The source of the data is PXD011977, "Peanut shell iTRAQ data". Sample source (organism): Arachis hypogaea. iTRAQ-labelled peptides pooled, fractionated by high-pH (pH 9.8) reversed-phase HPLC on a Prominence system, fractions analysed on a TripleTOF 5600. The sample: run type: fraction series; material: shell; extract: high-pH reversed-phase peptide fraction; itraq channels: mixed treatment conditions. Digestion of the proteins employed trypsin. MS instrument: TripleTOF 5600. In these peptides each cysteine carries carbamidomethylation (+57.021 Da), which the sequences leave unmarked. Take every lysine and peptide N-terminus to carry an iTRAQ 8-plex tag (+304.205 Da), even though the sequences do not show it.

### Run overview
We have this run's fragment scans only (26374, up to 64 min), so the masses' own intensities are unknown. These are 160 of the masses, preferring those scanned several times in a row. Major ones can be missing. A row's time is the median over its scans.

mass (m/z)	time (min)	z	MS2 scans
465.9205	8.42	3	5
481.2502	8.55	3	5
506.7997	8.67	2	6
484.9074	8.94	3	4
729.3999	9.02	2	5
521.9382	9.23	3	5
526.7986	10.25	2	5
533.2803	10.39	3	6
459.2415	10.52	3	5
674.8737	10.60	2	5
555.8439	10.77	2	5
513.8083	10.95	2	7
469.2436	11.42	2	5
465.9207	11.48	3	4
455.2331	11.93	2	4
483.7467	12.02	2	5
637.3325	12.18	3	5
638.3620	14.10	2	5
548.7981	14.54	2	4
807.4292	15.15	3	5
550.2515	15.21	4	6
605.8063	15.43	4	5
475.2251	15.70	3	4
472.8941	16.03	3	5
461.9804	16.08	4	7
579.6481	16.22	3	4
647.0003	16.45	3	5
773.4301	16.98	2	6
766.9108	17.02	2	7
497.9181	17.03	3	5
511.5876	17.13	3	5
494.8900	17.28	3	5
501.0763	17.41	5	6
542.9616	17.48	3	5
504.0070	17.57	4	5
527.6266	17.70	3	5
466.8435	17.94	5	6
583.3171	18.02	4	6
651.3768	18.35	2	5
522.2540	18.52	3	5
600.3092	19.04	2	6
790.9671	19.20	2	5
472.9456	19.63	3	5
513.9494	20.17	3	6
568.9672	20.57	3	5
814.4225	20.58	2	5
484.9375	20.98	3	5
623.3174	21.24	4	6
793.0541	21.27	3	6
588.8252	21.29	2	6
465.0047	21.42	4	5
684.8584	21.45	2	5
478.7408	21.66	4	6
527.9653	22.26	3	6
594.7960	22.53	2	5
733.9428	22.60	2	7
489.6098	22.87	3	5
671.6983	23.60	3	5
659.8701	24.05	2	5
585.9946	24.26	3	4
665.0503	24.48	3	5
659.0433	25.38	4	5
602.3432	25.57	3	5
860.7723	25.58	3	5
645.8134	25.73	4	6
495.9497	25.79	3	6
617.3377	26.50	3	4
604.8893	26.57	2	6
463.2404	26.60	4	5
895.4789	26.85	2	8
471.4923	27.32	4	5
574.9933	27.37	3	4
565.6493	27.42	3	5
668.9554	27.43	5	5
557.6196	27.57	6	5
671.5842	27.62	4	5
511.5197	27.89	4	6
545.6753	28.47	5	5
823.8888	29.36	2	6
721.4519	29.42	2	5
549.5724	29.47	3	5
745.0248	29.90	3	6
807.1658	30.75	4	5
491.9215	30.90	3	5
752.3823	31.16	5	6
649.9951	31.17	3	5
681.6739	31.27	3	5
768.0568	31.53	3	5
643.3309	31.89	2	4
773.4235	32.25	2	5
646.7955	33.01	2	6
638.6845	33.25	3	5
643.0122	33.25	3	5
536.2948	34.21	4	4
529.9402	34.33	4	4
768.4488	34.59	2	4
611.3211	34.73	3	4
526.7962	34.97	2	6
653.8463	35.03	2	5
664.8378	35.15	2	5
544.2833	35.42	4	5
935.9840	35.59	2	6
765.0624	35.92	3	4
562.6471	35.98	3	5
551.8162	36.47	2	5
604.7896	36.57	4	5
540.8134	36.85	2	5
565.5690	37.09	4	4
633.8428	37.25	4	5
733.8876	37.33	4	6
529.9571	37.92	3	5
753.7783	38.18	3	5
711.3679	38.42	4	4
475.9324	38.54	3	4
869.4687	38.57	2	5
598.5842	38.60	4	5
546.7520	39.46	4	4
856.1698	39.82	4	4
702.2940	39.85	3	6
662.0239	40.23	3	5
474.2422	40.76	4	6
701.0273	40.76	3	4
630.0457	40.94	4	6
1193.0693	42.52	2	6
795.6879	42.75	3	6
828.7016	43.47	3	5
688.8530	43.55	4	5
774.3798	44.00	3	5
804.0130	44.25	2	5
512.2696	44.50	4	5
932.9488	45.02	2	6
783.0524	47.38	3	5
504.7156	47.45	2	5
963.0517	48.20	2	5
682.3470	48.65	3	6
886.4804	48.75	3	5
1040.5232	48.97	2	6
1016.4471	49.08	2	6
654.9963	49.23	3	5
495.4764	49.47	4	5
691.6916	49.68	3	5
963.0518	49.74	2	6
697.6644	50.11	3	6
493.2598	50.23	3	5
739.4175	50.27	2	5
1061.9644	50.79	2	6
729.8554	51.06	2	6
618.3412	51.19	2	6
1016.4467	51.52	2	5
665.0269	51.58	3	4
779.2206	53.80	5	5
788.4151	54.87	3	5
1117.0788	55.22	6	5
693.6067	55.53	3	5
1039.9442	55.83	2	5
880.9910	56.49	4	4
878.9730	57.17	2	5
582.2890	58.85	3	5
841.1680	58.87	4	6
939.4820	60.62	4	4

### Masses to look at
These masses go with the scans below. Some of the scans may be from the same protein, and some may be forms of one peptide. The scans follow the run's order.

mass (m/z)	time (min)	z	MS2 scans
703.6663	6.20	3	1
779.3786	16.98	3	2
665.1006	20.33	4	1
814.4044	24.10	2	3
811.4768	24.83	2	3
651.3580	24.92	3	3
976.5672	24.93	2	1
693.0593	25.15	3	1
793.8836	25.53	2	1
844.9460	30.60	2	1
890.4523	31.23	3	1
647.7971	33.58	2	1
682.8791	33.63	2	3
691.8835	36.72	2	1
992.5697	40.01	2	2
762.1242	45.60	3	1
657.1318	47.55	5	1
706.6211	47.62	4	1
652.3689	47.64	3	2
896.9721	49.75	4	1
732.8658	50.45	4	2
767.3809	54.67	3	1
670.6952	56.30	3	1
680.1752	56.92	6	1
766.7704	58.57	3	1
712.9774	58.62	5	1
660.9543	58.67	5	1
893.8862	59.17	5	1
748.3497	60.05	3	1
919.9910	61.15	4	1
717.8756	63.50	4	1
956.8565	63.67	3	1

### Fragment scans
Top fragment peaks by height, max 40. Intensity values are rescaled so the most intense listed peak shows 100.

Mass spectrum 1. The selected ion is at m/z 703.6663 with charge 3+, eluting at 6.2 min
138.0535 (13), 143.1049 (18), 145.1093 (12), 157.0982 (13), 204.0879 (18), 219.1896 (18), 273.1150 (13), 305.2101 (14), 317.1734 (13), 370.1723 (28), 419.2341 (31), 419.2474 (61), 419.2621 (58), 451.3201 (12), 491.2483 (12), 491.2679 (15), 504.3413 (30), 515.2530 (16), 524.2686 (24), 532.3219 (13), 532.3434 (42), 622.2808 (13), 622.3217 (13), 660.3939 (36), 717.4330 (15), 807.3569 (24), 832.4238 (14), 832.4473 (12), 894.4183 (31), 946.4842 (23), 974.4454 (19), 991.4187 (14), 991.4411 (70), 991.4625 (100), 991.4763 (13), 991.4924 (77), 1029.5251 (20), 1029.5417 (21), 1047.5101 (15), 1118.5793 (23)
Assigned peaks:
y5: 491.2483
y9: 894.4183
y10 +P: 991.4625
b1 +N: 419.2621
b2 +I: 532.3434
b3 +Q: 660.3939
b4 +G: 717.4330
b5 +D: 832.4473
b6 +N: 946.4842
b8 +TA: 1118.5793
y10-NH3: 974.4454
b7-H2O: 1029.5251
a2: 504.3413
int PSGQ: 370.1723
Assignment: NIQGDNTAPSGQMASTGR [0.99]
Source protein: Ubiquitin-like domain-containing protein (Ahy_B06g079786, A0A444YG33)

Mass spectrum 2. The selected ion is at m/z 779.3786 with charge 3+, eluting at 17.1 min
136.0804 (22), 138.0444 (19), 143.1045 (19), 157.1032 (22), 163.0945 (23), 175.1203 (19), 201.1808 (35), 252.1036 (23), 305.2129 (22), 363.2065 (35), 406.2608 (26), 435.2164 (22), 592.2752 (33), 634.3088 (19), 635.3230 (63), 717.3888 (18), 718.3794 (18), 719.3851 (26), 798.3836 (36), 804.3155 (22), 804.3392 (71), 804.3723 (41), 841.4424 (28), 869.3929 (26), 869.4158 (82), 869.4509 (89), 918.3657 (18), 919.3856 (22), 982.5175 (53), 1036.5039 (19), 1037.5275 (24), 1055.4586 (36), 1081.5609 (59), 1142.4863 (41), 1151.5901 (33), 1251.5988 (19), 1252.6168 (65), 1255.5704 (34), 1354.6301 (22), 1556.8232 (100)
Assigned peaks:
y1 +R: 175.1203
y5: 592.2752
y7 +PD: 804.3392
y9 +HN: 1055.4586
y10 +S: 1142.4863
y11 +I: 1255.5704
y12 +V: 1354.6301
b4: 635.3230
b5 +Y: 798.3836
b6 +A: 869.4158
b7 +I: 982.5175
a6: 841.4424
intact tag: 305.2129
Assignment: ASGDYAIVISHNPDNDTSR [0.99]
Source protein: Uncharacterized protein (Ahy_B05g079222, A0A444Z989)

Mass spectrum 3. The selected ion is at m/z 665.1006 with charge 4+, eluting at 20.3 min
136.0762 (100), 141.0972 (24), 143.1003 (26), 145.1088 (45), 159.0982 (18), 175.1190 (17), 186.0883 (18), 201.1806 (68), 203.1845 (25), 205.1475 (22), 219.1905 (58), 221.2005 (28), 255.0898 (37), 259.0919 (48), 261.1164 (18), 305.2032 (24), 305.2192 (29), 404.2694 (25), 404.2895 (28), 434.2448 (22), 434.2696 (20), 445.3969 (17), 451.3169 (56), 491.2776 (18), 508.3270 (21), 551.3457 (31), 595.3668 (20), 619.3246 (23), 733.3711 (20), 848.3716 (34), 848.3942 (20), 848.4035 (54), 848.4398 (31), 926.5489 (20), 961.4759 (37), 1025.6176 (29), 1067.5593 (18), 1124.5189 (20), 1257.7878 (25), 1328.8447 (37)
Assigned peaks:
y1 +K: 451.3169
b1 +E: 434.2448
b2 +G: 491.2776
b3 +Q: 619.3246
b4 +N: 733.3711
b5 +D: 848.4035
b6 +I: 961.4759
immonium Y: 136.0762
Assignment: EGQNDIYYITGESKK [0.90]
Source protein: Histidine kinase/HSP90-like ATPase domain-containing protein (Ahy_A07g031110, A0A445C2X2)

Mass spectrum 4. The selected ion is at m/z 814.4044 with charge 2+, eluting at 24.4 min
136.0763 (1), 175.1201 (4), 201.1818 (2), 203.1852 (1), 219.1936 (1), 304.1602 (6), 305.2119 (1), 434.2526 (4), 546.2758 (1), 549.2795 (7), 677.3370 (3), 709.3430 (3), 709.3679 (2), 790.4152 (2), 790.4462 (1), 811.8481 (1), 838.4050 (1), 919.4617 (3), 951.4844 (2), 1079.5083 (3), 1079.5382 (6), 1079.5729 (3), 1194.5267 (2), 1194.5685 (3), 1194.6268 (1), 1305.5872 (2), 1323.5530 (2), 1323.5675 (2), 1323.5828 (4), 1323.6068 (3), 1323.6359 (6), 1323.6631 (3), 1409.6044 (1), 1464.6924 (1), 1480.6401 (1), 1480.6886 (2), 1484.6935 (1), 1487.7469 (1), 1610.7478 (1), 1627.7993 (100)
Assigned peaks:
y1 +R: 175.1201
y2 +E: 304.1602
y5 +YLE: 709.3430
y6 +E: 838.4050
y7 +L: 951.4844
y8 +Q: 1079.5382
y9 +D: 1194.5685
b1 +E: 434.2526
b2 +D: 549.2795
b3 +Q: 677.3370
b4 +L: 790.4152
b5 +E: 919.4617
precursor: 1627.7993
immonium Y: 136.0763
intact tag: 305.2119
Assignment: EDQLEYLEER [0.99]
Source protein: Histidine kinase/HSP90-like ATPase domain-containing protein (Ahy_A07g031110, A0A445C2X2)

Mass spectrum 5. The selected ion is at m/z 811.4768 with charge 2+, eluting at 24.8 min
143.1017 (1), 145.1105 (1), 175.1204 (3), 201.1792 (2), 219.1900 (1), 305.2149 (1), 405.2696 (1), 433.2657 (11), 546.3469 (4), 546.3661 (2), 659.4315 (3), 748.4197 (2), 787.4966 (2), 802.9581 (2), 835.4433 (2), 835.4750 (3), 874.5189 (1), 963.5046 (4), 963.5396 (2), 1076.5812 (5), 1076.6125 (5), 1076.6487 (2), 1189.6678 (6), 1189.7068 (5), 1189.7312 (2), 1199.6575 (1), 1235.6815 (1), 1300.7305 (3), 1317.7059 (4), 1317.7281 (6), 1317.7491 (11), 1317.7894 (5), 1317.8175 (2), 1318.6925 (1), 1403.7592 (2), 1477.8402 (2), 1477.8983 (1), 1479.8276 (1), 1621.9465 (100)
Assigned peaks:
y1 +R: 175.1204
y7: 835.4750
y8 +Q: 963.5396
y9 +I: 1076.6125
y10 +I: 1189.7068
b1 +Q: 433.2657
b2 +I: 546.3469
b3 +I: 659.4315
b4 +Q: 787.4966
b5 +S: 874.5189
b8 +PTY: 1235.6815
a1: 405.2696
precursor-NH3++: 802.9581
precursor: 1621.9465
intact tag: 305.2149
Assignment: QIIQSPTYIVR [0.99]
Source protein: Peptidase A1 domain-containing protein (Ahy_B10g106266, A0A444XAD6)

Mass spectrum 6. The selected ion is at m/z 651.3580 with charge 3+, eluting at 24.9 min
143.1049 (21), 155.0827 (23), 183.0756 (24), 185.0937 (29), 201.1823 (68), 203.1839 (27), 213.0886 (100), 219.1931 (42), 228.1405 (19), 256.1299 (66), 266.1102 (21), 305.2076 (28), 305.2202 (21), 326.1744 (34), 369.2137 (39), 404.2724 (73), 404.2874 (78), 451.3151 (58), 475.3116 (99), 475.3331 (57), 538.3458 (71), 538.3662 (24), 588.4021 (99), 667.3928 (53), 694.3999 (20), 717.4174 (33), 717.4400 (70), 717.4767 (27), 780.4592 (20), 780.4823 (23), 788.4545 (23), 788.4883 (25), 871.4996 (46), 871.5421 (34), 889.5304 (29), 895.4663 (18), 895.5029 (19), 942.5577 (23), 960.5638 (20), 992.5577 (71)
Assigned peaks:
y1 +K: 451.3151
y2 +S: 538.3458
y3 +E: 667.3928
y4 +L: 780.4823
y5 +D: 895.5029
y6 +P: 992.5577
b1 +V: 404.2874
b2 +A: 475.3116
b3 +L: 588.4021
b4 +E: 717.4400
b5 +A: 788.4883
b6 +T: 889.5304
b7 +A: 960.5638
b7-H2O: 942.5577
int PD-CO: 185.0937
int PD: 213.0886
Assignment: VALEATAPDLESK [0.99]
Source protein: Xylulose kinase (Ahy_A07g033302, A0A445C8W8)

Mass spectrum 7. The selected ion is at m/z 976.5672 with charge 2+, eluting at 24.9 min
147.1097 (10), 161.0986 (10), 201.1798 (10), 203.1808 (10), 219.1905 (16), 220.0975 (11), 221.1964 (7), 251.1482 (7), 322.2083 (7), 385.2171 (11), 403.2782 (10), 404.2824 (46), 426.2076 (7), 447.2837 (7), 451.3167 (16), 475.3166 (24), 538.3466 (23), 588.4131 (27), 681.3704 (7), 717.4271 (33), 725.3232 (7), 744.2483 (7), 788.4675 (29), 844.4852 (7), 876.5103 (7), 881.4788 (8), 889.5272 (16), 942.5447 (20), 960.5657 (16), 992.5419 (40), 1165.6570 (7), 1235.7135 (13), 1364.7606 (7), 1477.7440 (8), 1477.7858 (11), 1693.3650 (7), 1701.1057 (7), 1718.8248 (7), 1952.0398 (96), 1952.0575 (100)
The same neutral mass as scan 6, in a different charge state and at about the same time. Shared peaks include scan 6's b1, b2, b3, b6, b7, y1, y2 and y6.
Assigned peaks:
y1 +K: 451.3167
y2 +S: 538.3466
y6: 992.5419
y11: 1477.7858
b1 +V: 404.2824
b2 +A: 475.3166
b3 +L: 588.4131
b5 +EA: 788.4675
b6 +T: 889.5272
b7 +A: 960.5657
b7-H2O: 942.5447
Assignment: VALEATAPDLESK [0.99]
Source protein: Xylulose kinase (Ahy_A07g033302, A0A445C8W8)

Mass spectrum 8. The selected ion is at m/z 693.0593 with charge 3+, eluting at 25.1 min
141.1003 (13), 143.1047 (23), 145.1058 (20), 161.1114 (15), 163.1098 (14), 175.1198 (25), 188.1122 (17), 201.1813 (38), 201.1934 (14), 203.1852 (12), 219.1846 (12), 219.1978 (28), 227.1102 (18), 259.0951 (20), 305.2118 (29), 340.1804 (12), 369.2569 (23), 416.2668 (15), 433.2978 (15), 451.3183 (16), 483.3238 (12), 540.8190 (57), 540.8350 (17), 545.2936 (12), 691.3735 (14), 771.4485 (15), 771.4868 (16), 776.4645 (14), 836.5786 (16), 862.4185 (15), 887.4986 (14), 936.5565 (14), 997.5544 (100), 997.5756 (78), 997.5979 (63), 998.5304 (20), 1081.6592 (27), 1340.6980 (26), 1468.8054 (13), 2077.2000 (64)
Assigned peaks:
y1 +R: 175.1198
y3 +QI: 416.2668
y4 +E: 545.2936
y6 +LL: 771.4868
y8 +PE: 997.5756
y11 +VED: 1340.6980
b1++ +K: 369.2569
b2 +V: 836.5786
b3++ +E: 483.3238
b4++ +D: 540.8350
intact tag: 305.2118
Assignment: KVEDPELLEQIR [0.99]
Source protein: ACT domain-containing protein ACR (Ahy_B09g094624, A0A444XBR5)

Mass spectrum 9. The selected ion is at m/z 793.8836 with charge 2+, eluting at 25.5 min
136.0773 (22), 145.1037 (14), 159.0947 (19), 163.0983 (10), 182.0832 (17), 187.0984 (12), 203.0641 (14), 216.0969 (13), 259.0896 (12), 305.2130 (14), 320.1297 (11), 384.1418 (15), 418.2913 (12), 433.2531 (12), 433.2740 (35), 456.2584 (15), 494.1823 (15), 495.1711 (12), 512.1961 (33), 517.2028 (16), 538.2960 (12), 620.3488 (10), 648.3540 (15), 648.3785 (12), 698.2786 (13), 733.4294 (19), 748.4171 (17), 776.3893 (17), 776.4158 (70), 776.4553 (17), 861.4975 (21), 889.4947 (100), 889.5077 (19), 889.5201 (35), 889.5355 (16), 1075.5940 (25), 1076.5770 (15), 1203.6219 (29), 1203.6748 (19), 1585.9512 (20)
Assigned peaks:
y1 +Y: 182.0832
y3 +N(deam)S: 384.1418
y4 +Q: 512.1961
y5 +W: 698.2786
b1 +Q: 433.2740
b3 +SQ: 648.3540
b4 +Q: 776.4158
b5 +L: 889.5077
b6 +W: 1075.5940
b7 +Q: 1203.6219
y4-H2O: 494.1823
y4-NH3: 495.1711
int SQ: 216.0969
int WQN(deam)S: 517.2028
immonium Y: 136.0773
immonium W: 159.0947
intact tag: 305.2130
Assignment: QSQQLWQN(deam)SY [0.95]
Source protein: GBF-interacting protein 1 N-terminal domain-containing protein (Ahy_B03g061645, A0A444ZRL1)

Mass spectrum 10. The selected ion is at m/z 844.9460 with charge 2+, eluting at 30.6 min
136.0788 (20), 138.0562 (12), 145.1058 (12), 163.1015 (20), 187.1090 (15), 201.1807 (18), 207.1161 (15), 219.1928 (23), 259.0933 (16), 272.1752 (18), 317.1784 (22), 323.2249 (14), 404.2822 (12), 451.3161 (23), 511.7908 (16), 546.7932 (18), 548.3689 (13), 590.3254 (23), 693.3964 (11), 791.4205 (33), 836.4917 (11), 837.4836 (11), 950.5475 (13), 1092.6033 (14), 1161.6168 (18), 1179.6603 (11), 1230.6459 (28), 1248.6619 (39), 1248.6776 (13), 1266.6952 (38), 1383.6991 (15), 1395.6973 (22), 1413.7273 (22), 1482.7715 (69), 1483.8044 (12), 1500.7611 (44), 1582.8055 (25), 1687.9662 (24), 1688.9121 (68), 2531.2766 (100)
Assigned peaks:
b4: 836.4917
b5 +N: 950.5475
b7 +AA: 1092.6033
b8 +S: 1179.6603
b8++: 590.3254
b9 +S: 1266.6952
b10 +F: 1413.7273
b11 +S: 1500.7611
b8-H2O: 1161.6168
b9-H2O: 1248.6619
b11-H2O: 1482.7715
b12-NH3: 1582.8055
b12-H2O++: 791.4205
Assignment: RFVENAASSFSVA [0.99]
Source protein: 23 kDa subunit of oxygen evolving system of photosystem II (Ahy_A07g031437, A0A445C3W5)

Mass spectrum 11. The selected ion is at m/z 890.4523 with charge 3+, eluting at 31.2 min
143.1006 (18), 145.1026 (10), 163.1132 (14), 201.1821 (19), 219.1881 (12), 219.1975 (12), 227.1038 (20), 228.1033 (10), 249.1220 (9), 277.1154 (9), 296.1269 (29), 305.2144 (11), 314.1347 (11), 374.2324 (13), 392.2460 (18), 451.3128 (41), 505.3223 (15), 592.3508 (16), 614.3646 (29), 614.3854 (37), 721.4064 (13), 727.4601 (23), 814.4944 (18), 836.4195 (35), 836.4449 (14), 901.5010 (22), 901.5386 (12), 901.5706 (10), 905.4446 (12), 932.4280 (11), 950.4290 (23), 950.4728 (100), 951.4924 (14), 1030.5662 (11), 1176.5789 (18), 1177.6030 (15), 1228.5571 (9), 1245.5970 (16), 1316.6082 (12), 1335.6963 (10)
Assigned peaks:
y1 +K: 451.3128
y2 +Y: 614.3854
y3 +L: 727.4601
y4 +S: 814.4944
y5 +S: 901.5386
y6 +E: 1030.5662
y9 +SAF: 1335.6963
b1 +S: 392.2460
b2 +L: 505.3223
b3 +S: 592.3508
b4 +E: 721.4064
b5 +D: 836.4195
b6 +N: 950.4728
b8 +PE: 1176.5789
b9-H2O: 1245.5970
b10-H2O: 1316.6082
int PE: 227.1038
int FE-CO: 249.1220
int FE: 277.1154
int PES: 314.1347
Assignment: SLSEDNPESASAFESSLYK [0.99]
Source protein: GBF-interacting protein 1 N-terminal domain-containing protein (Ahy_B03g061645, A0A444ZRL1)

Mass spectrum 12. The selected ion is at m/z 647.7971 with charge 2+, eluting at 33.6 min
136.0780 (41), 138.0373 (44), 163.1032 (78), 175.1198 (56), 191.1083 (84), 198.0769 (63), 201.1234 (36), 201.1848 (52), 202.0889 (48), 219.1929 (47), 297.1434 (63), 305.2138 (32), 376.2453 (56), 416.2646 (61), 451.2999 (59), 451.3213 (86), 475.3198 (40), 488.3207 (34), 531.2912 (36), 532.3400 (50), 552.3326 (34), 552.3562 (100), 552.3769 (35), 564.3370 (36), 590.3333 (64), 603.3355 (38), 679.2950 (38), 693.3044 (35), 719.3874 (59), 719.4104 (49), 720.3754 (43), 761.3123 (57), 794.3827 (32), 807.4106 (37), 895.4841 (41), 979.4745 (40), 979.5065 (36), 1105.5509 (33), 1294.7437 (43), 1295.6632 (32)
Assigned peaks: -
Assignment: no reliable match

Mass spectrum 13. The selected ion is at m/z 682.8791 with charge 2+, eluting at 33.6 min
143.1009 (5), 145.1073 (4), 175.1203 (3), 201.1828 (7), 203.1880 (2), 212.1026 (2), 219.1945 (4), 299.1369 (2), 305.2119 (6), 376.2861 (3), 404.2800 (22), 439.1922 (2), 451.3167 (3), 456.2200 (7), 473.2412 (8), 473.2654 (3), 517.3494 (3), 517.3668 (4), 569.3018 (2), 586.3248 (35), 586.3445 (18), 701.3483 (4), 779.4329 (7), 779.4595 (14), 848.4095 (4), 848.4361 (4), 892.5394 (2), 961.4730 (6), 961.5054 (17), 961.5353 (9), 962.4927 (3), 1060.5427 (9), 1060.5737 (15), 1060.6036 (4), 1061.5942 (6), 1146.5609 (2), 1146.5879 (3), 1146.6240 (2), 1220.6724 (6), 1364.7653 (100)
Assigned peaks:
y1 +R: 175.1203
y4 +PNS: 473.2412
y5 +I: 586.3248
y6 +D: 701.3483
y7 +F: 848.4361
y8 +L: 961.5054
b1 +V: 404.2800
b2 +L: 517.3668
b4 +FD: 779.4595
b5 +I: 892.5394
y4-NH3: 456.2200
y5-NH3: 569.3018
a1: 376.2861
intact tag: 305.2119
Assignment: VLFDIPNSR [0.99]
Source protein: Peptidase A1 domain-containing protein (Ahy_B10g106266, A0A444XAD6)

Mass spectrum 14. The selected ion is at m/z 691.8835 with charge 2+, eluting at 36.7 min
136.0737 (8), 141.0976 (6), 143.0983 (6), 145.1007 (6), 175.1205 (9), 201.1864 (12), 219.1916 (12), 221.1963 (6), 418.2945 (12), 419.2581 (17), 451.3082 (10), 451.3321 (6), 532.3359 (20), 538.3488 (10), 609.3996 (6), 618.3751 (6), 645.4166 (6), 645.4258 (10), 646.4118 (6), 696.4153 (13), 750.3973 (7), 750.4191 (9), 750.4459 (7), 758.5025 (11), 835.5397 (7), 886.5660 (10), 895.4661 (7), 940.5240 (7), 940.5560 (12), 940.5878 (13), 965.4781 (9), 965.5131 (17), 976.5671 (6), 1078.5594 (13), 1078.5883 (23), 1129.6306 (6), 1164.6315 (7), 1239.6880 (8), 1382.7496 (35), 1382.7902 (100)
Assigned peaks:
y1 +R: 175.1205
y8: 965.5131
b1 +I: 418.2945
b7-NH3: 1078.5594
precursor: 1382.7902
immonium Y: 136.0737
Assignment: ISEYVAQLR [0.90]
Source protein: Ferritin (Ahy_B10g102490, A0A444X217)
Probable second peptide in the scan: NLILQGDATFSASK/3 at m/z 691.71, with b2 532.3359, y2 538.3488, b3 645.4258, y4 696.4153, b4 758.5025, b5 886.5660

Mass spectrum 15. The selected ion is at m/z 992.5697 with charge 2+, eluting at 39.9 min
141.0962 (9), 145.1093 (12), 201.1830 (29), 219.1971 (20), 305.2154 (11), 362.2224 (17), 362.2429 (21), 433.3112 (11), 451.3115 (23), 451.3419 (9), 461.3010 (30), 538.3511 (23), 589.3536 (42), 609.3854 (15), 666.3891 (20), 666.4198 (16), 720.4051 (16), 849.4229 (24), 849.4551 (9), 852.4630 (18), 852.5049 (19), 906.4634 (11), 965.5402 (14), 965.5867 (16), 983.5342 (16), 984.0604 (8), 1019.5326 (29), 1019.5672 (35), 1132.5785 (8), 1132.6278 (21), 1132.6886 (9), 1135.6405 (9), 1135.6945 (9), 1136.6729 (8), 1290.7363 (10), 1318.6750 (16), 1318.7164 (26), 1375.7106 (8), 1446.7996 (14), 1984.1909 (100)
Assigned peaks:
y1 +K: 451.3115
y2 +S: 538.3511
y3 +A: 609.3854
y4 +G: 666.4198
y5 +W: 852.5049
y6 +L: 965.5867
y8 +GL: 1135.6945
b2 +GV: 461.3010
b3 +Q: 589.3536
b4 +M: 720.4051
b5 +E: 849.4551
b6 +G: 906.4634
b7 +L: 1019.5326
b8 +L: 1132.6278
b9 +W: 1318.7164
b10 +G: 1375.7106
b11 +A: 1446.7996
a2: 433.3112
precursor-NH3++: 984.0604
intact tag: 305.2154
Assignment: GVQMEGLLWGASK [0.99]
Source protein: Translation elongation factor EF1B beta/delta subunit guanine nucleotide exchange domain-containing protein (Ahy_B09g095099, A0A444XCY9)

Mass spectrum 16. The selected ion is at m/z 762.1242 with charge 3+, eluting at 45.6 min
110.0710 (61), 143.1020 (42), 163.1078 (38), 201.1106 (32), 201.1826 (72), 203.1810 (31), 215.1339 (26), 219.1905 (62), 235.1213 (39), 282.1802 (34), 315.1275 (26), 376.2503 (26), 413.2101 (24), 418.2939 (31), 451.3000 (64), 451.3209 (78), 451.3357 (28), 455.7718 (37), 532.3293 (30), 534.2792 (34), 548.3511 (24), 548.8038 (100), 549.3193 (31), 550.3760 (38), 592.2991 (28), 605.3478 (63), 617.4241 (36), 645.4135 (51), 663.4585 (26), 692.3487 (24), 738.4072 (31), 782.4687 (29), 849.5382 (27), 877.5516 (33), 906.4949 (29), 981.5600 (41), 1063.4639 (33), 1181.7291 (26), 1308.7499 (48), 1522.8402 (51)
Assigned peaks:
y1 +K: 451.3209
y2 +V: 550.3760
y3 +L: 663.4585
y5 +DV: 877.5516
b1 +I: 418.2939
b2 +N: 532.3293
b3 +L: 645.4135
b4 +H: 782.4687
b5++ +Q: 455.7718
b6 +A: 981.5600
b7++ +D: 548.8038
b8++ +L: 605.3478
b9 +V: 1308.7499
b11 +VD: 1522.8402
a3: 617.4241
int QAD: 315.1275
immonium H: 110.0710
Assignment: INLHQADLVVDVLVK [0.99]
Source protein: Water stress and hypersensitive response domain-containing protein (Ahy_A07g031510, A0A445C427)

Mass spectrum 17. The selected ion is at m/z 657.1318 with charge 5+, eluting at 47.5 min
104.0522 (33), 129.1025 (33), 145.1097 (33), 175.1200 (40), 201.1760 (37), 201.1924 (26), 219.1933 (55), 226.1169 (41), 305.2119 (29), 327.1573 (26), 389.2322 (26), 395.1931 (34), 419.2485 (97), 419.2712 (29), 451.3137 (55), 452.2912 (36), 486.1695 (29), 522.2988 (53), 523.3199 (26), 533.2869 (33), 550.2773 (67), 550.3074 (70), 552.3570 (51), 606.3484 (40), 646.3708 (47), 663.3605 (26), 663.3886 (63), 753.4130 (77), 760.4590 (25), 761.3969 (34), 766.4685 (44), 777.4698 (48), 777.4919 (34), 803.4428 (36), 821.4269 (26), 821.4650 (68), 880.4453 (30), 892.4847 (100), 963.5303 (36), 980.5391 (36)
Assigned peaks:
y1 +K: 451.3137
y2 +T: 552.3570
y4 +PQ: 777.4698
b1 +N: 419.2485
b3 +MI: 663.3886
b5 +TG: 821.4650
b6 +A: 892.4847
b7 +A: 963.5303
y4-NH3: 760.4590
b5-H2O: 803.4428
a2: 522.2988
immonium M: 104.0522
intact tag: 305.2119
Assignment: NMITGAAQMDGAILVVSGADGPMPQTK [0.90]
Source protein: Elongation factor Tu (Ahy_B03g068713, A0A445AB33)

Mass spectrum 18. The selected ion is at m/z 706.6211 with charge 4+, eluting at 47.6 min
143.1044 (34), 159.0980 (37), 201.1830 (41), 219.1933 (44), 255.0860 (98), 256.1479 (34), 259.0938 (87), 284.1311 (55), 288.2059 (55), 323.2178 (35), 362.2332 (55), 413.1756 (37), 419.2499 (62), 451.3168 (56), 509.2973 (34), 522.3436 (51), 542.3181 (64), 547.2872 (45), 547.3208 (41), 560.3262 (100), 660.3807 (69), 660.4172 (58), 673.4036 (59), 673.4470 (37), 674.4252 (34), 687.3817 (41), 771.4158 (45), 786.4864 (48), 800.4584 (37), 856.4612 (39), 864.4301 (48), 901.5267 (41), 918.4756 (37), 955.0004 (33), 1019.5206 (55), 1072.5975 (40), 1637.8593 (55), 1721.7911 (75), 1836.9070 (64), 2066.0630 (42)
Assigned peaks:
y2 +LR: 288.2059
y6: 687.3817
y7 +L: 800.4584
y8 +T: 901.5267
y15: 1637.8593
y18 +WEL: 2066.0630
b1 +N: 419.2499
b3 +AG: 547.3208
Assignment: NAGLPWELGLAETHQTLVANDLR picked at isotope +1 [0.75]; or other [0.25]
Source protein: glutamate synthase (NADH) (Ahy_A07g034061, A0A445CAS1), if the peptide is right

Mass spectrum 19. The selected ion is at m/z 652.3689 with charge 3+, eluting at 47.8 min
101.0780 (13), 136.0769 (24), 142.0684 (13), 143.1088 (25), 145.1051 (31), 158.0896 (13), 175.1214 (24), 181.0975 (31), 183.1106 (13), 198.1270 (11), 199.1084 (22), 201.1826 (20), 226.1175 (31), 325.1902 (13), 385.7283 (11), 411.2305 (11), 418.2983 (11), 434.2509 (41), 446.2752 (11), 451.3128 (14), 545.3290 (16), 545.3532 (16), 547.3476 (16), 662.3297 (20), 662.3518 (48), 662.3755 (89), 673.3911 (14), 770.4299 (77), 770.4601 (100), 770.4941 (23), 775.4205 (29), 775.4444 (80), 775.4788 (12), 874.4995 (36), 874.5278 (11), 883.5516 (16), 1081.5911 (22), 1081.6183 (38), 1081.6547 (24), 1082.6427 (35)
Assigned peaks:
y1 +R: 175.1214
y4 +SLA: 446.2752
y5 +V: 545.3532
y6 +Q: 673.3911
y7 +P: 770.4601
y7++: 385.7283
y8 +L: 883.5516
y10 +PT: 1081.6183
b1 +E: 434.2509
b2 +L: 547.3476
b3 +D: 662.3755
b4 +L: 775.4444
b5 +V: 874.5278
y1-NH3: 158.0896
int PT-H2O: 181.0975
int PT: 199.1084
int PQV: 325.1902
Assignment: ELDLVPTLPQVSLAR [0.99]
Source protein: a variant or close relative of Ferritin (Ahy_B10g102490, A0A444X217)

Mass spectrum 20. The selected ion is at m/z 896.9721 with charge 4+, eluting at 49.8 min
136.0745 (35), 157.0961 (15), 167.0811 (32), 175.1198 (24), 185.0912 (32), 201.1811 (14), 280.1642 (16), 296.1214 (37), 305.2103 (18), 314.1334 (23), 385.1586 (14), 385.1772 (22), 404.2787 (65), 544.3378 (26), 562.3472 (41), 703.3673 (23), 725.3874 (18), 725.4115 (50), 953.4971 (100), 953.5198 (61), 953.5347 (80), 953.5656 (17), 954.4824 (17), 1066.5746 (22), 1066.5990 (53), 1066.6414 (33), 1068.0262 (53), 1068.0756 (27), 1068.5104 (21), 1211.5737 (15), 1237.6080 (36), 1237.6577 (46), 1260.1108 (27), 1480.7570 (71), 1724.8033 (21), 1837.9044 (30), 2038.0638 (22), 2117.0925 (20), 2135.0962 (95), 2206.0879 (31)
Assigned peaks:
y1 +R: 175.1198
y7: 703.3673
y12: 1237.6080
y14 +SR: 1480.7570
y16 +ED: 1724.8033
y17 +I: 1837.9044
y20 +PSI: 2135.0962
y20++: 1068.0262
y21 +A: 2206.0879
y23++ +SE: 1211.5737
y24++ +P: 1260.1108
b1 +V: 404.2787
b3 +GT: 562.3472
b4 +Y: 725.4115
b6 +ID: 953.5198
b7 +L: 1066.5990
y20-H2O: 2117.0925
b3-H2O: 544.3378
int PS-CO: 157.0961
int PS-H2O: 167.0811
int PS: 185.0912
int PSE-H2O: 296.1214
int PSE: 314.1334
immonium Y: 136.0745
intact tag: 305.2103
Assignment: VGTYIDLPSEAPSIIEDSRPPPGWPSSGSIR [0.90]
Source protein: ABC-type xenobiotic transporter (Ahy_A10g051313, A0A445BCC1)

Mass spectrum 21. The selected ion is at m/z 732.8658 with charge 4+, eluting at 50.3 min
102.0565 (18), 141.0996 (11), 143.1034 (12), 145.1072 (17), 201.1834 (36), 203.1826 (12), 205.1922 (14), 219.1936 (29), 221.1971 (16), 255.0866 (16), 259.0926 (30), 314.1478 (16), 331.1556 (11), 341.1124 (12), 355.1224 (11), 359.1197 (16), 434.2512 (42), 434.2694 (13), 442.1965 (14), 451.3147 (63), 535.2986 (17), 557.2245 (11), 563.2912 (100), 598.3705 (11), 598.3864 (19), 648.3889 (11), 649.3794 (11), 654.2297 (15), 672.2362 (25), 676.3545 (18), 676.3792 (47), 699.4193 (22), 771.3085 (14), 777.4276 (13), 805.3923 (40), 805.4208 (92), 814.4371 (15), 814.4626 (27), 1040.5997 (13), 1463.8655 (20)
Assigned peaks:
y1 +K: 451.3147
y2 +F: 598.3864
y4 +DT: 814.4626
b1 +E: 434.2512
b2 +E: 563.2912
b3 +I: 676.3792
b4 +E: 805.4208
a2: 535.2986
a3: 648.3889
a4: 777.4276
int QDD: 359.1197
Assignment: EEIEPSEQDDVAQNLLDTFK [0.90]
Source protein: alpha,alpha-trehalose-phosphate synthase (UDP-forming) (DS421_19g672170, A0A6B9VFY2)

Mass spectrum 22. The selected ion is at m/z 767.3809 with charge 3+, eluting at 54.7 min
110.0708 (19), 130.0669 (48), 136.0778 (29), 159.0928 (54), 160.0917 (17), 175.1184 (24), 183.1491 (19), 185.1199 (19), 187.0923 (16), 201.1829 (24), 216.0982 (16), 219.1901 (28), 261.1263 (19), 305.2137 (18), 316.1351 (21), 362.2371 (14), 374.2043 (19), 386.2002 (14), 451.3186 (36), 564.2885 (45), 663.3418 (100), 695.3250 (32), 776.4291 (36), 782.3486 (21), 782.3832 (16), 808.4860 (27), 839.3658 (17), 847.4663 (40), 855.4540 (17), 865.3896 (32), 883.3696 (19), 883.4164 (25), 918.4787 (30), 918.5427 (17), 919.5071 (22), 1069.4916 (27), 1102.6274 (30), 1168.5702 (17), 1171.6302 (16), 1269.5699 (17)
Assigned peaks:
y1 +R: 175.1184
y5: 663.3418
y6 +I: 776.4291
y7 +A: 847.4663
y10 +AIA: 1102.6274
b1 +G: 362.2371
b3 +SD: 564.2885
b4 +M: 695.3250
b6 +ST: 883.4164
b7 +W: 1069.4916
b9 +EA: 1269.5699
y3-NH3: 386.2002
b6-H2O: 865.3896
int IPY: 374.2043
immonium Y: 136.0778
immonium W: 159.0928
intact tag: 305.2137
Assignment: GSDMSTWEAIAAIPYLDR [0.99]
Source protein: Mannosyltransferase (Ahy_A03g014772, A0A445DYV0)

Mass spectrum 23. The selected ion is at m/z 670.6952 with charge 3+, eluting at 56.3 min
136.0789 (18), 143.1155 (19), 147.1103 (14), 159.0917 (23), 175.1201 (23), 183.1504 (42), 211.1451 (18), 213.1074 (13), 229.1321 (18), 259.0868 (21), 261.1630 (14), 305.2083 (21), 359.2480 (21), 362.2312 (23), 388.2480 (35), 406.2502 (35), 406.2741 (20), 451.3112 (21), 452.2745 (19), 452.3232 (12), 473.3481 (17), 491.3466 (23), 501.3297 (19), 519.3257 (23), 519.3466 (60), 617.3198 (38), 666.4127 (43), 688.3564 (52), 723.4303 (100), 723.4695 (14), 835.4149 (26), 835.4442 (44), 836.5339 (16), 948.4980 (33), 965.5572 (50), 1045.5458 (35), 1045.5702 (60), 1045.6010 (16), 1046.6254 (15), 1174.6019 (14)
Assigned peaks:
y1 +R: 175.1201
y5: 617.3198
y6 +A: 688.3564
y7 +F: 835.4442
y8 +L: 948.4980
y9 +P: 1045.5702
y10 +E: 1174.6019
b2 +TI: 519.3466
b3 +F: 666.4127
b4 +G: 723.4303
b5 +I: 836.5339
b6 +E: 965.5572
y2-NH3: 229.1321
b2-H2O: 501.3297
a2: 491.3466
int PL-CO: 183.1504
int PL: 211.1451
Assignment: TIFGIEPLFAEEIAR [0.99]
Source protein: indole-3-acetaldehyde oxidase (Ahy_B07g088347, A0A444YEA3)

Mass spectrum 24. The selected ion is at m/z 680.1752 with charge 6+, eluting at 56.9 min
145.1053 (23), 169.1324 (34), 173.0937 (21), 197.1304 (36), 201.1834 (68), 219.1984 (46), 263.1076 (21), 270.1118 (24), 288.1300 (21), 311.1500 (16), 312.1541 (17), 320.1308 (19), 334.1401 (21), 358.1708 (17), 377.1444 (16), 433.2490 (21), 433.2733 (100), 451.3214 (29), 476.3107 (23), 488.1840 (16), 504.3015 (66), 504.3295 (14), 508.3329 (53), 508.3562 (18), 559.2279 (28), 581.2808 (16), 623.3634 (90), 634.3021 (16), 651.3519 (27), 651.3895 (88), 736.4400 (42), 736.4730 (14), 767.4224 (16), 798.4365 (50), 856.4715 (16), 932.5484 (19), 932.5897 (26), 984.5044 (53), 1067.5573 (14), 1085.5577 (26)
Assigned peaks:
y1 +K: 451.3214
y2 +G: 508.3329
y3 +D: 623.3634
y4 +I: 736.4400
y6 +PV: 932.5897
b1 +Q: 433.2733
b2 +A: 504.3015
b3 +F: 651.3895
b4 +F: 798.4365
b6 +GE: 984.5044
b7 +T: 1085.5577
b7-H2O: 1067.5573
a2: 476.3107
int FGE: 334.1401
int ATAN: 358.1708
int GGFD: 377.1444
Assignment: QAFFGETQAEGGFDANVVATANILESATPVIDGK [0.90]
Source protein: 23 kDa subunit of oxygen evolving system of photosystem II (Ahy_A07g031437, A0A445C3W5)

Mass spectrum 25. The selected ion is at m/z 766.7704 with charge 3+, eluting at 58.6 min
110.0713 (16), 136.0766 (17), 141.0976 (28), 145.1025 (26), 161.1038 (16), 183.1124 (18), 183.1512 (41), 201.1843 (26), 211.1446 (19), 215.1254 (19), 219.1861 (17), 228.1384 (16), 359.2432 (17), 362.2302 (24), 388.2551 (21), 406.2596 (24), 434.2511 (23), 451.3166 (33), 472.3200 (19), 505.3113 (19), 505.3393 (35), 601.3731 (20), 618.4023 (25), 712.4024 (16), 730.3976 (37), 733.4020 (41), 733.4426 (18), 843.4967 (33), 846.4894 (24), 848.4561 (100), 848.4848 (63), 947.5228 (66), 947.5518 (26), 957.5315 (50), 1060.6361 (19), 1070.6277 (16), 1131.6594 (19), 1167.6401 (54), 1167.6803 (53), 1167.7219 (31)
Assigned peaks:
y3 +AIR: 359.2432
y4 +I: 472.3200
y5 +E: 601.3731
y6 +E: 730.3976
y7 +L: 843.4967
y8 +N: 957.5315
y9 +L: 1070.6277
y10 +P: 1167.6803
b1 +T: 406.2596
b3 +VI: 618.4023
b4 +D: 733.4426
b5 +D: 848.4561
b6 +V: 947.5228
b7 +L: 1060.6361
b8 +A: 1131.6594
y6-H2O: 712.4024
int PL-CO: 183.1512
int PL: 211.1446
Assignment: TVIDDVLAPLNLEEIAIR [0.99]
Source protein: a variant or close relative of MI domain-containing protein (Ahy_A01g002504, A0A445EQU9)

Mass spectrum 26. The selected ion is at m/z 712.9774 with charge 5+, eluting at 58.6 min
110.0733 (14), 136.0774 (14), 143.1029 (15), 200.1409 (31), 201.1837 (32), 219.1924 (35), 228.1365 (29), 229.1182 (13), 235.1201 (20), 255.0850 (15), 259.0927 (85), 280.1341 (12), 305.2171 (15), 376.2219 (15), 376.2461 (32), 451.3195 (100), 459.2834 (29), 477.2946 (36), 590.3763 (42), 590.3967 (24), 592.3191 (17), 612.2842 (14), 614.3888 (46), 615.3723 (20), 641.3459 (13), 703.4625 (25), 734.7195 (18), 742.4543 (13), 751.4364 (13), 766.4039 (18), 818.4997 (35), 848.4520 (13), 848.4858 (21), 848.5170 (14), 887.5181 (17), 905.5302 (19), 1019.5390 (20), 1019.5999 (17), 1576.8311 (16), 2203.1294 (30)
Assigned peaks:
y1 +K: 451.3195
y2 +Y: 614.3888
y3 +H: 751.4364
y3++: 376.2219
y4 +P: 848.4858
y10: 1576.8311
y16+++: 734.7195
b1 +A: 376.2461
b2 +T: 477.2946
b3 +I: 590.3763
b4 +L: 703.4625
b5 +D: 818.4997
b6 +S: 905.5302
b2-H2O: 459.2834
b6-H2O: 887.5181
int LD: 229.1182
int PH: 235.1201
immonium H: 110.0733
immonium Y: 136.0774
Assignment: ATILDSNLNIVANELVHFDSELPHYK [0.90]
Source protein: Xylulose kinase (Ahy_A07g033302, A0A445C8W8)

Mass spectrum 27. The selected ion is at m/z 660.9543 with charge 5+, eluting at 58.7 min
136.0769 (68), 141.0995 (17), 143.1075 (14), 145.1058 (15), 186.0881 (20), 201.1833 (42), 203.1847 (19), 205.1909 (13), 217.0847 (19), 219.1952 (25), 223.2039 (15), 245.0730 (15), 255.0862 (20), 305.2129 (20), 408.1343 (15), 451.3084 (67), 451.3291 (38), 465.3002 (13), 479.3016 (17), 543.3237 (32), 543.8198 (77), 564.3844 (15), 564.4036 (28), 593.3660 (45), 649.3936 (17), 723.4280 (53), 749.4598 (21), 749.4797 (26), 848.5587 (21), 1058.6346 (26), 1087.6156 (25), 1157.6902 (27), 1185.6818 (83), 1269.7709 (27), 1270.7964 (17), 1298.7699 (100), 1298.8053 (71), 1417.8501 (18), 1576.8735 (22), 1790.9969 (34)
Assigned peaks:
y2 +LK: 564.4036
y4 +GQ: 749.4797
y5 +V: 848.5587
b3++ +KGY: 479.3016
b4++ +E: 543.8198
b5++ +V: 593.3660
b6 +L: 1298.8053
b7++ +F: 723.4280
b8 +M: 1576.8735
b10 +VD: 1790.9969
a6: 1270.7964
immonium Y: 136.0769
intact tag: 305.2129
Assignment: KGYEVLFMVDAIDEYAVGQLK [0.99]
Source protein: a variant or close relative of Histidine kinase/HSP90-like ATPase domain-containing protein (Ahy_A07g031110, A0A445C2X2)

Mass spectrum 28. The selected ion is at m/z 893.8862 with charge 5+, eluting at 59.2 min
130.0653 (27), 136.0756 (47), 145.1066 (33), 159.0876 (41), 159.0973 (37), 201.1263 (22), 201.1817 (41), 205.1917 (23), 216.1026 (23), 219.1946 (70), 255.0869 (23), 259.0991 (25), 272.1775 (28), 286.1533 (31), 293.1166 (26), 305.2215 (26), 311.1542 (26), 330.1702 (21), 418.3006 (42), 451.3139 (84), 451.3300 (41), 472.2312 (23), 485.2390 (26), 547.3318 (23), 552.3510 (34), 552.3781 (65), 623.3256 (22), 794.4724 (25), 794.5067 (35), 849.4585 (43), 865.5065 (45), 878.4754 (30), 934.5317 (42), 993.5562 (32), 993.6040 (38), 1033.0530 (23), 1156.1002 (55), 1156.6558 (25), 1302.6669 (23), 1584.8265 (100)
Assigned peaks:
y1 +K: 451.3139
y2 +T: 552.3510
y4 +EL: 794.5067
y5 +A: 865.5065
y7 +GA: 993.6040
b1 +L: 418.3006
b2 +E: 547.3318
b8: 1584.8265
b9++ +L: 849.4585
b11++ +GL: 934.5317
b15++: 1156.1002
b13-H2O++: 1033.0530
immonium Y: 136.0756
immonium W: 159.0876
Assignment: LENKNDFDLGLNTLDYEVWLGDVSIGAAELTK [0.90]
Source protein: Water stress and hypersensitive response domain-containing protein (Ahy_A07g031510, A0A445C427)

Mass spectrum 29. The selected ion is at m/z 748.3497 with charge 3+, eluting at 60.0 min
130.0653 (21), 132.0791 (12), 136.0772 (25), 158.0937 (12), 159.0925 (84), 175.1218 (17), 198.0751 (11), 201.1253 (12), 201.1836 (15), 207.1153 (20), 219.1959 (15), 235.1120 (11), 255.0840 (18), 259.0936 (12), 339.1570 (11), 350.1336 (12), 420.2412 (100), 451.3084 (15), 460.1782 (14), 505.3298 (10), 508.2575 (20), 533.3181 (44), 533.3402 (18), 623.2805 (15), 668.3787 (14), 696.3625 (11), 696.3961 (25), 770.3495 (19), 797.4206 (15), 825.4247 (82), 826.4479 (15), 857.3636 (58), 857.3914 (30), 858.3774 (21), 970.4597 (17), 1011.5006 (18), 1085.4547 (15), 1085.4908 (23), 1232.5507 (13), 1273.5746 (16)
Assigned peaks:
y1 +R: 175.1218
y4 +EFG: 508.2575
y5 +D: 623.2805
y6 +F: 770.3495
y7 +S: 857.3914
y8 +I: 970.4597
y9 +D: 1085.4908
y10 +F: 1232.5507
b1 +D: 420.2412
b2 +I: 533.3181
b3 +Y: 696.3961
b4 +E: 825.4247
b5 +W: 1011.5006
y1-NH3: 158.0937
a2: 505.3298
a3: 668.3787
int IS: 201.1253
int SFD: 350.1336
immonium Y: 136.0772
immonium W: 159.0925
Assignment: DIYEWFDISFDEFGR [0.99]
Source protein: methionine--tRNA ligase (Ahy_A03g016141, A0A445E2D4)

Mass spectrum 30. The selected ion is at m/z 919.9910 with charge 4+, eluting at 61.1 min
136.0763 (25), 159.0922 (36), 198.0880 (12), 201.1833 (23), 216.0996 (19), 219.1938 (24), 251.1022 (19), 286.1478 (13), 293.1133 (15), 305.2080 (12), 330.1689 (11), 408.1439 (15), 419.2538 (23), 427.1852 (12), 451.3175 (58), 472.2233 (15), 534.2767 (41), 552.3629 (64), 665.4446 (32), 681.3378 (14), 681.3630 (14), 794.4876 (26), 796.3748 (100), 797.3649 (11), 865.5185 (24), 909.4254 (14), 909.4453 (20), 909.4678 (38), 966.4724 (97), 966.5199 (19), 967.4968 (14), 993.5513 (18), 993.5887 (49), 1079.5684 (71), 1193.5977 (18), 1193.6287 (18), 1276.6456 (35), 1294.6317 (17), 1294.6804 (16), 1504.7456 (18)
Relative to scan 28, this peptide measures about 788.46 Da lighter. Recurring here: scan 28's y1, y2, y5 and y7. Shifted by that mass: that scan's b8 to 796.3748 (b4 here).
Assigned peaks:
y1 +K: 451.3175
y2 +T: 552.3629
y3 +L: 665.4446
y4 +E: 794.4876
y5 +A: 865.5185
y7 +GA: 993.5887
b1 +N: 419.2538
b2 +D: 534.2767
b3 +F: 681.3630
b4 +D: 796.3748
b5 +L: 909.4678
b6 +G: 966.4724
b7 +L: 1079.5684
b8 +N: 1193.5977
b9 +T: 1294.6804
b9-H2O: 1276.6456
b11-H2O: 1504.7456
int YE: 293.1133
immonium Y: 136.0763
immonium W: 159.0922
Assignment: NDFDLGLNTLDYEVWLGDVSIGAAELTK [0.99]
Source protein: Water stress and hypersensitive response domain-containing protein (Ahy_A07g031510, A0A445C427)

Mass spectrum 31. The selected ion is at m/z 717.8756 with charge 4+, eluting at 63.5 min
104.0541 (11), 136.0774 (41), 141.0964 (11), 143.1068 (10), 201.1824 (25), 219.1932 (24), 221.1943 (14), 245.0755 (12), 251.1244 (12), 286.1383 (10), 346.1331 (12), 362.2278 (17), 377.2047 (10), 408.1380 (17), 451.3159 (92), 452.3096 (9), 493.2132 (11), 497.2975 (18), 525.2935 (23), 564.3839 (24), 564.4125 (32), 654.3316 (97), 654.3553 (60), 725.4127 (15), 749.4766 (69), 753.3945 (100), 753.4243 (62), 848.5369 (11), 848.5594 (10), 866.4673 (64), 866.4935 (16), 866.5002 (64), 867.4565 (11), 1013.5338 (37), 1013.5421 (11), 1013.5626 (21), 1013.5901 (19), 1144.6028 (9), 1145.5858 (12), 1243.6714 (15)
Relative to scan 27, the neutral mass is about 432.26 Da lighter. Shared peaks include scan 27's y2, y4 and y5. Moved by the same mass: scan 27's b8 to 1144.6028 (b7 here).
Assigned peaks:
y1 +K: 451.3159
y2 +L: 564.4125
y4 +GQ: 749.4766
y5 +V: 848.5594
b1 +G: 362.2278
b2 +Y: 525.2935
b3 +E: 654.3316
b4 +V: 753.3945
b5 +L: 866.4935
b6 +F: 1013.5626
b7 +M: 1144.6028
b8 +V: 1243.6714
a2: 497.2975
a4: 725.4127
int DE: 245.0755
int VDA: 286.1383
int DEY: 408.1380
int FMVD: 493.2132
immonium M: 104.0541
immonium Y: 136.0774
Assignment: GYEVLFMVDAIDEYAVGQLK [0.99]
Source protein: a variant or close relative of Histidine kinase/HSP90-like ATPase domain-containing protein (Ahy_A07g031110, A0A445C2X2)

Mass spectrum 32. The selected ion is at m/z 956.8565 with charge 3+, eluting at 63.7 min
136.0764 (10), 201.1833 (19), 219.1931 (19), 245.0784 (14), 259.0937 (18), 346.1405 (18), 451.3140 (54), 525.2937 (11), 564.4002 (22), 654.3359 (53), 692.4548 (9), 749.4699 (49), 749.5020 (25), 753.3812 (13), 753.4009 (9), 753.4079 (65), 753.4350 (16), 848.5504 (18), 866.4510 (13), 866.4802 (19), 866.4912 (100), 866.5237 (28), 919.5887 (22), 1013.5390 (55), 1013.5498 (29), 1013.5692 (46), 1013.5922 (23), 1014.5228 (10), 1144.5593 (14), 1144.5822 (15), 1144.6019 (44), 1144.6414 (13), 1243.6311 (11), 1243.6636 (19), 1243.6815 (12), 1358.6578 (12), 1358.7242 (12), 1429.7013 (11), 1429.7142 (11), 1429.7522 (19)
Same neutral mass as scan 31, at another charge and at about the same time. Shared peaks include that scan's b5, b6, b7, b8, y1, y2, y4 and y5.
Assigned peaks:
y1 +K: 451.3140
y2 +L: 564.4002
y3 +Q: 692.4548
y4 +G: 749.4699
y5 +V: 848.5504
y6 +A: 919.5887
b2 +GY: 525.2937
b3 +E: 654.3359
b4 +V: 753.4079
b5 +L: 866.4912
b6 +F: 1013.5692
b7 +M: 1144.6019
b8 +V: 1243.6636
b10 +DA: 1429.7522
int DE: 245.0784
int MVD: 346.1405
immonium Y: 136.0764
Assignment: GYEVLFMVDAIDEYAVGQLK [0.99]
Source protein: a variant or close relative of Histidine kinase/HSP90-like ATPase domain-containing protein (Ahy_A07g031110, A0A445C2X2)

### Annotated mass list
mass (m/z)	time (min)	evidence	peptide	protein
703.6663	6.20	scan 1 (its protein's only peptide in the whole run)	NIQGDNTAPSGQMASTGR	Ubiquitin-like domain-containing protein (A0A444YG33) (rests on one peptide)
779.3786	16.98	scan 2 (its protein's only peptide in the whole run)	ASGDYAIVISHNPDNDTSR	Uncharacterized protein (A0A444Z989) (rests on one peptide)
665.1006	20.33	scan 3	EGQNDIYYITGESKK	Histidine kinase/HSP90-like ATPase domain-containing protein (A0A445C2X2)
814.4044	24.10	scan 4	EDQLEYLEER	Histidine kinase/HSP90-like ATPase domain-containing protein (A0A445C2X2)
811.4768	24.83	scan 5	QIIQSPTYIVR	Peptidase A1 domain-containing protein (A0A444XAD6)
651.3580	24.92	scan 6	VALEATAPDLESK	Xylulose kinase (A0A445C8W8)
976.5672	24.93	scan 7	VALEATAPDLESK	Xylulose kinase (A0A445C8W8)
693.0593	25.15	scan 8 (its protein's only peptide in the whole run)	KVEDPELLEQIR	ACT domain-containing protein ACR (A0A444XBR5) (rests on one peptide)
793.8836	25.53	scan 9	QSQQLWQN(deam)SY	GBF-interacting protein 1 N-terminal domain-containing protein (A0A444ZRL1)
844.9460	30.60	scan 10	RFVENAASSFSVA	23 kDa subunit of oxygen evolving system of photosystem II (A0A445C3W5)
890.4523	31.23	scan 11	SLSEDNPESASAFESSLYK	GBF-interacting protein 1 N-terminal domain-containing protein (A0A444ZRL1)
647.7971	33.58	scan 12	unknown	-
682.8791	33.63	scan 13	VLFDIPNSR	Peptidase A1 domain-containing protein (A0A444XAD6)
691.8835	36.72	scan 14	ISEYVAQLR	Ferritin (A0A444X217)
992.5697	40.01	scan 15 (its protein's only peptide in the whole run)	GVQMEGLLWGASK	Translation elongation factor EF1B beta/delta subunit guanine nucleotide exchange domain-containing protein (A0A444XCY9) (rests on one peptide)
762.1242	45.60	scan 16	INLHQADLVVDVLVK	Water stress and hypersensitive response domain-containing protein (A0A445C427)
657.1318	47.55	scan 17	NMITGAAQMDGAILVVSGADGPMPQTK	Elongation factor Tu (A0A445AB33)
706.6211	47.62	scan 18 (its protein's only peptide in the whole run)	NAGLPWELGLAETHQTLVANDLR picked at isotope +1 (uncertain)	glutamate synthase (NADH) (A0A445CAS1), if the peptide is right (rests on one peptide)
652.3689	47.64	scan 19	ELDLVPTLPQVSLAR	a variant or close relative of Ferritin (A0A444X217)
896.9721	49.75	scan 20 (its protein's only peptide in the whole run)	VGTYIDLPSEAPSIIEDSRPPPGWPSSGSIR	ABC-type xenobiotic transporter (A0A445BCC1) (rests on one peptide)
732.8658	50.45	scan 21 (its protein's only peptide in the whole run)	EEIEPSEQDDVAQNLLDTFK	alpha,alpha-trehalose-phosphate synthase (UDP-forming) (A0A6B9VFY2) (rests on one peptide)
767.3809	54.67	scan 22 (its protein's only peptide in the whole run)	GSDMSTWEAIAAIPYLDR	Mannosyltransferase (A0A445DYV0) (rests on one peptide)
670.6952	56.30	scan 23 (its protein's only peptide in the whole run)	TIFGIEPLFAEEIAR	indole-3-acetaldehyde oxidase (A0A444YEA3) (rests on one peptide)
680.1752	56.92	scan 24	QAFFGETQAEGGFDANVVATANILESATPVIDGK	23 kDa subunit of oxygen evolving system of photosystem II (A0A445C3W5)
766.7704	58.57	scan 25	TVIDDVLAPLNLEEIAIR	a variant or close relative of MI domain-containing protein (A0A445EQU9)
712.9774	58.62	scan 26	ATILDSNLNIVANELVHFDSELPHYK	Xylulose kinase (A0A445C8W8)
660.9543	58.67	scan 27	KGYEVLFMVDAIDEYAVGQLK	a variant or close relative of Histidine kinase/HSP90-like ATPase domain-containing protein (A0A445C2X2)
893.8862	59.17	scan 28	LENKNDFDLGLNTLDYEVWLGDVSIGAAELTK	Water stress and hypersensitive response domain-containing protein (A0A445C427)
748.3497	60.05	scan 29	DIYEWFDISFDEFGR	methionine--tRNA ligase (A0A445E2D4)
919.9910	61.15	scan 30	NDFDLGLNTLDYEVWLGDVSIGAAELTK	Water stress and hypersensitive response domain-containing protein (A0A445C427)
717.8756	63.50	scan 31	GYEVLFMVDAIDEYAVGQLK	a variant or close relative of Histidine kinase/HSP90-like ATPase domain-containing protein (A0A445C2X2)
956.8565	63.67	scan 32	GYEVLFMVDAIDEYAVGQLK	a variant or close relative of Histidine kinase/HSP90-like ATPase domain-containing protein (A0A445C2X2)

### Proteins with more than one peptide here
- Scans 3, 4, 27, 31 and 32: 4 peptides of Histidine kinase/HSP90-like ATPase domain-containing protein (Ahy_A07g031110, A0A445C2X2) or of its close relatives.
- Scans 5 and 13: 2 peptides of Peptidase A1 domain-containing protein (Ahy_B10g106266, A0A444XAD6). These scans cover residues 72-82 and 391-399 of its 409 residues.
- Scans 6, 7 and 26: 2 peptides of Xylulose kinase (Ahy_A07g033302, A0A445C8W8). These scans cover residues 24-49 and 236-248 of its 559 residues.
- Scans 9 and 11: 2 peptides of GBF-interacting protein 1 N-terminal domain-containing protein (Ahy_B03g061645, A0A444ZRL1). These scans cover residues 335-353 and 848-857 of its 857 residues.
- Scans 10 and 24: 2 peptides of 23 kDa subunit of oxygen evolving system of photosystem II (Ahy_A07g031437, A0A445C3W5). These scans cover residues 164-197 and 247-259 of its 259 residues.
- Scans 14 and 19: 2 peptides of Ferritin (Ahy_B10g102490, A0A444X217) or of its close relatives.
- Scans 16, 28 and 30: 3 peptides of Water stress and hypersensitive response domain-containing protein (Ahy_A07g031510, A0A445C427). These scans cover residues 68-82 and 207-238 of its 324 residues.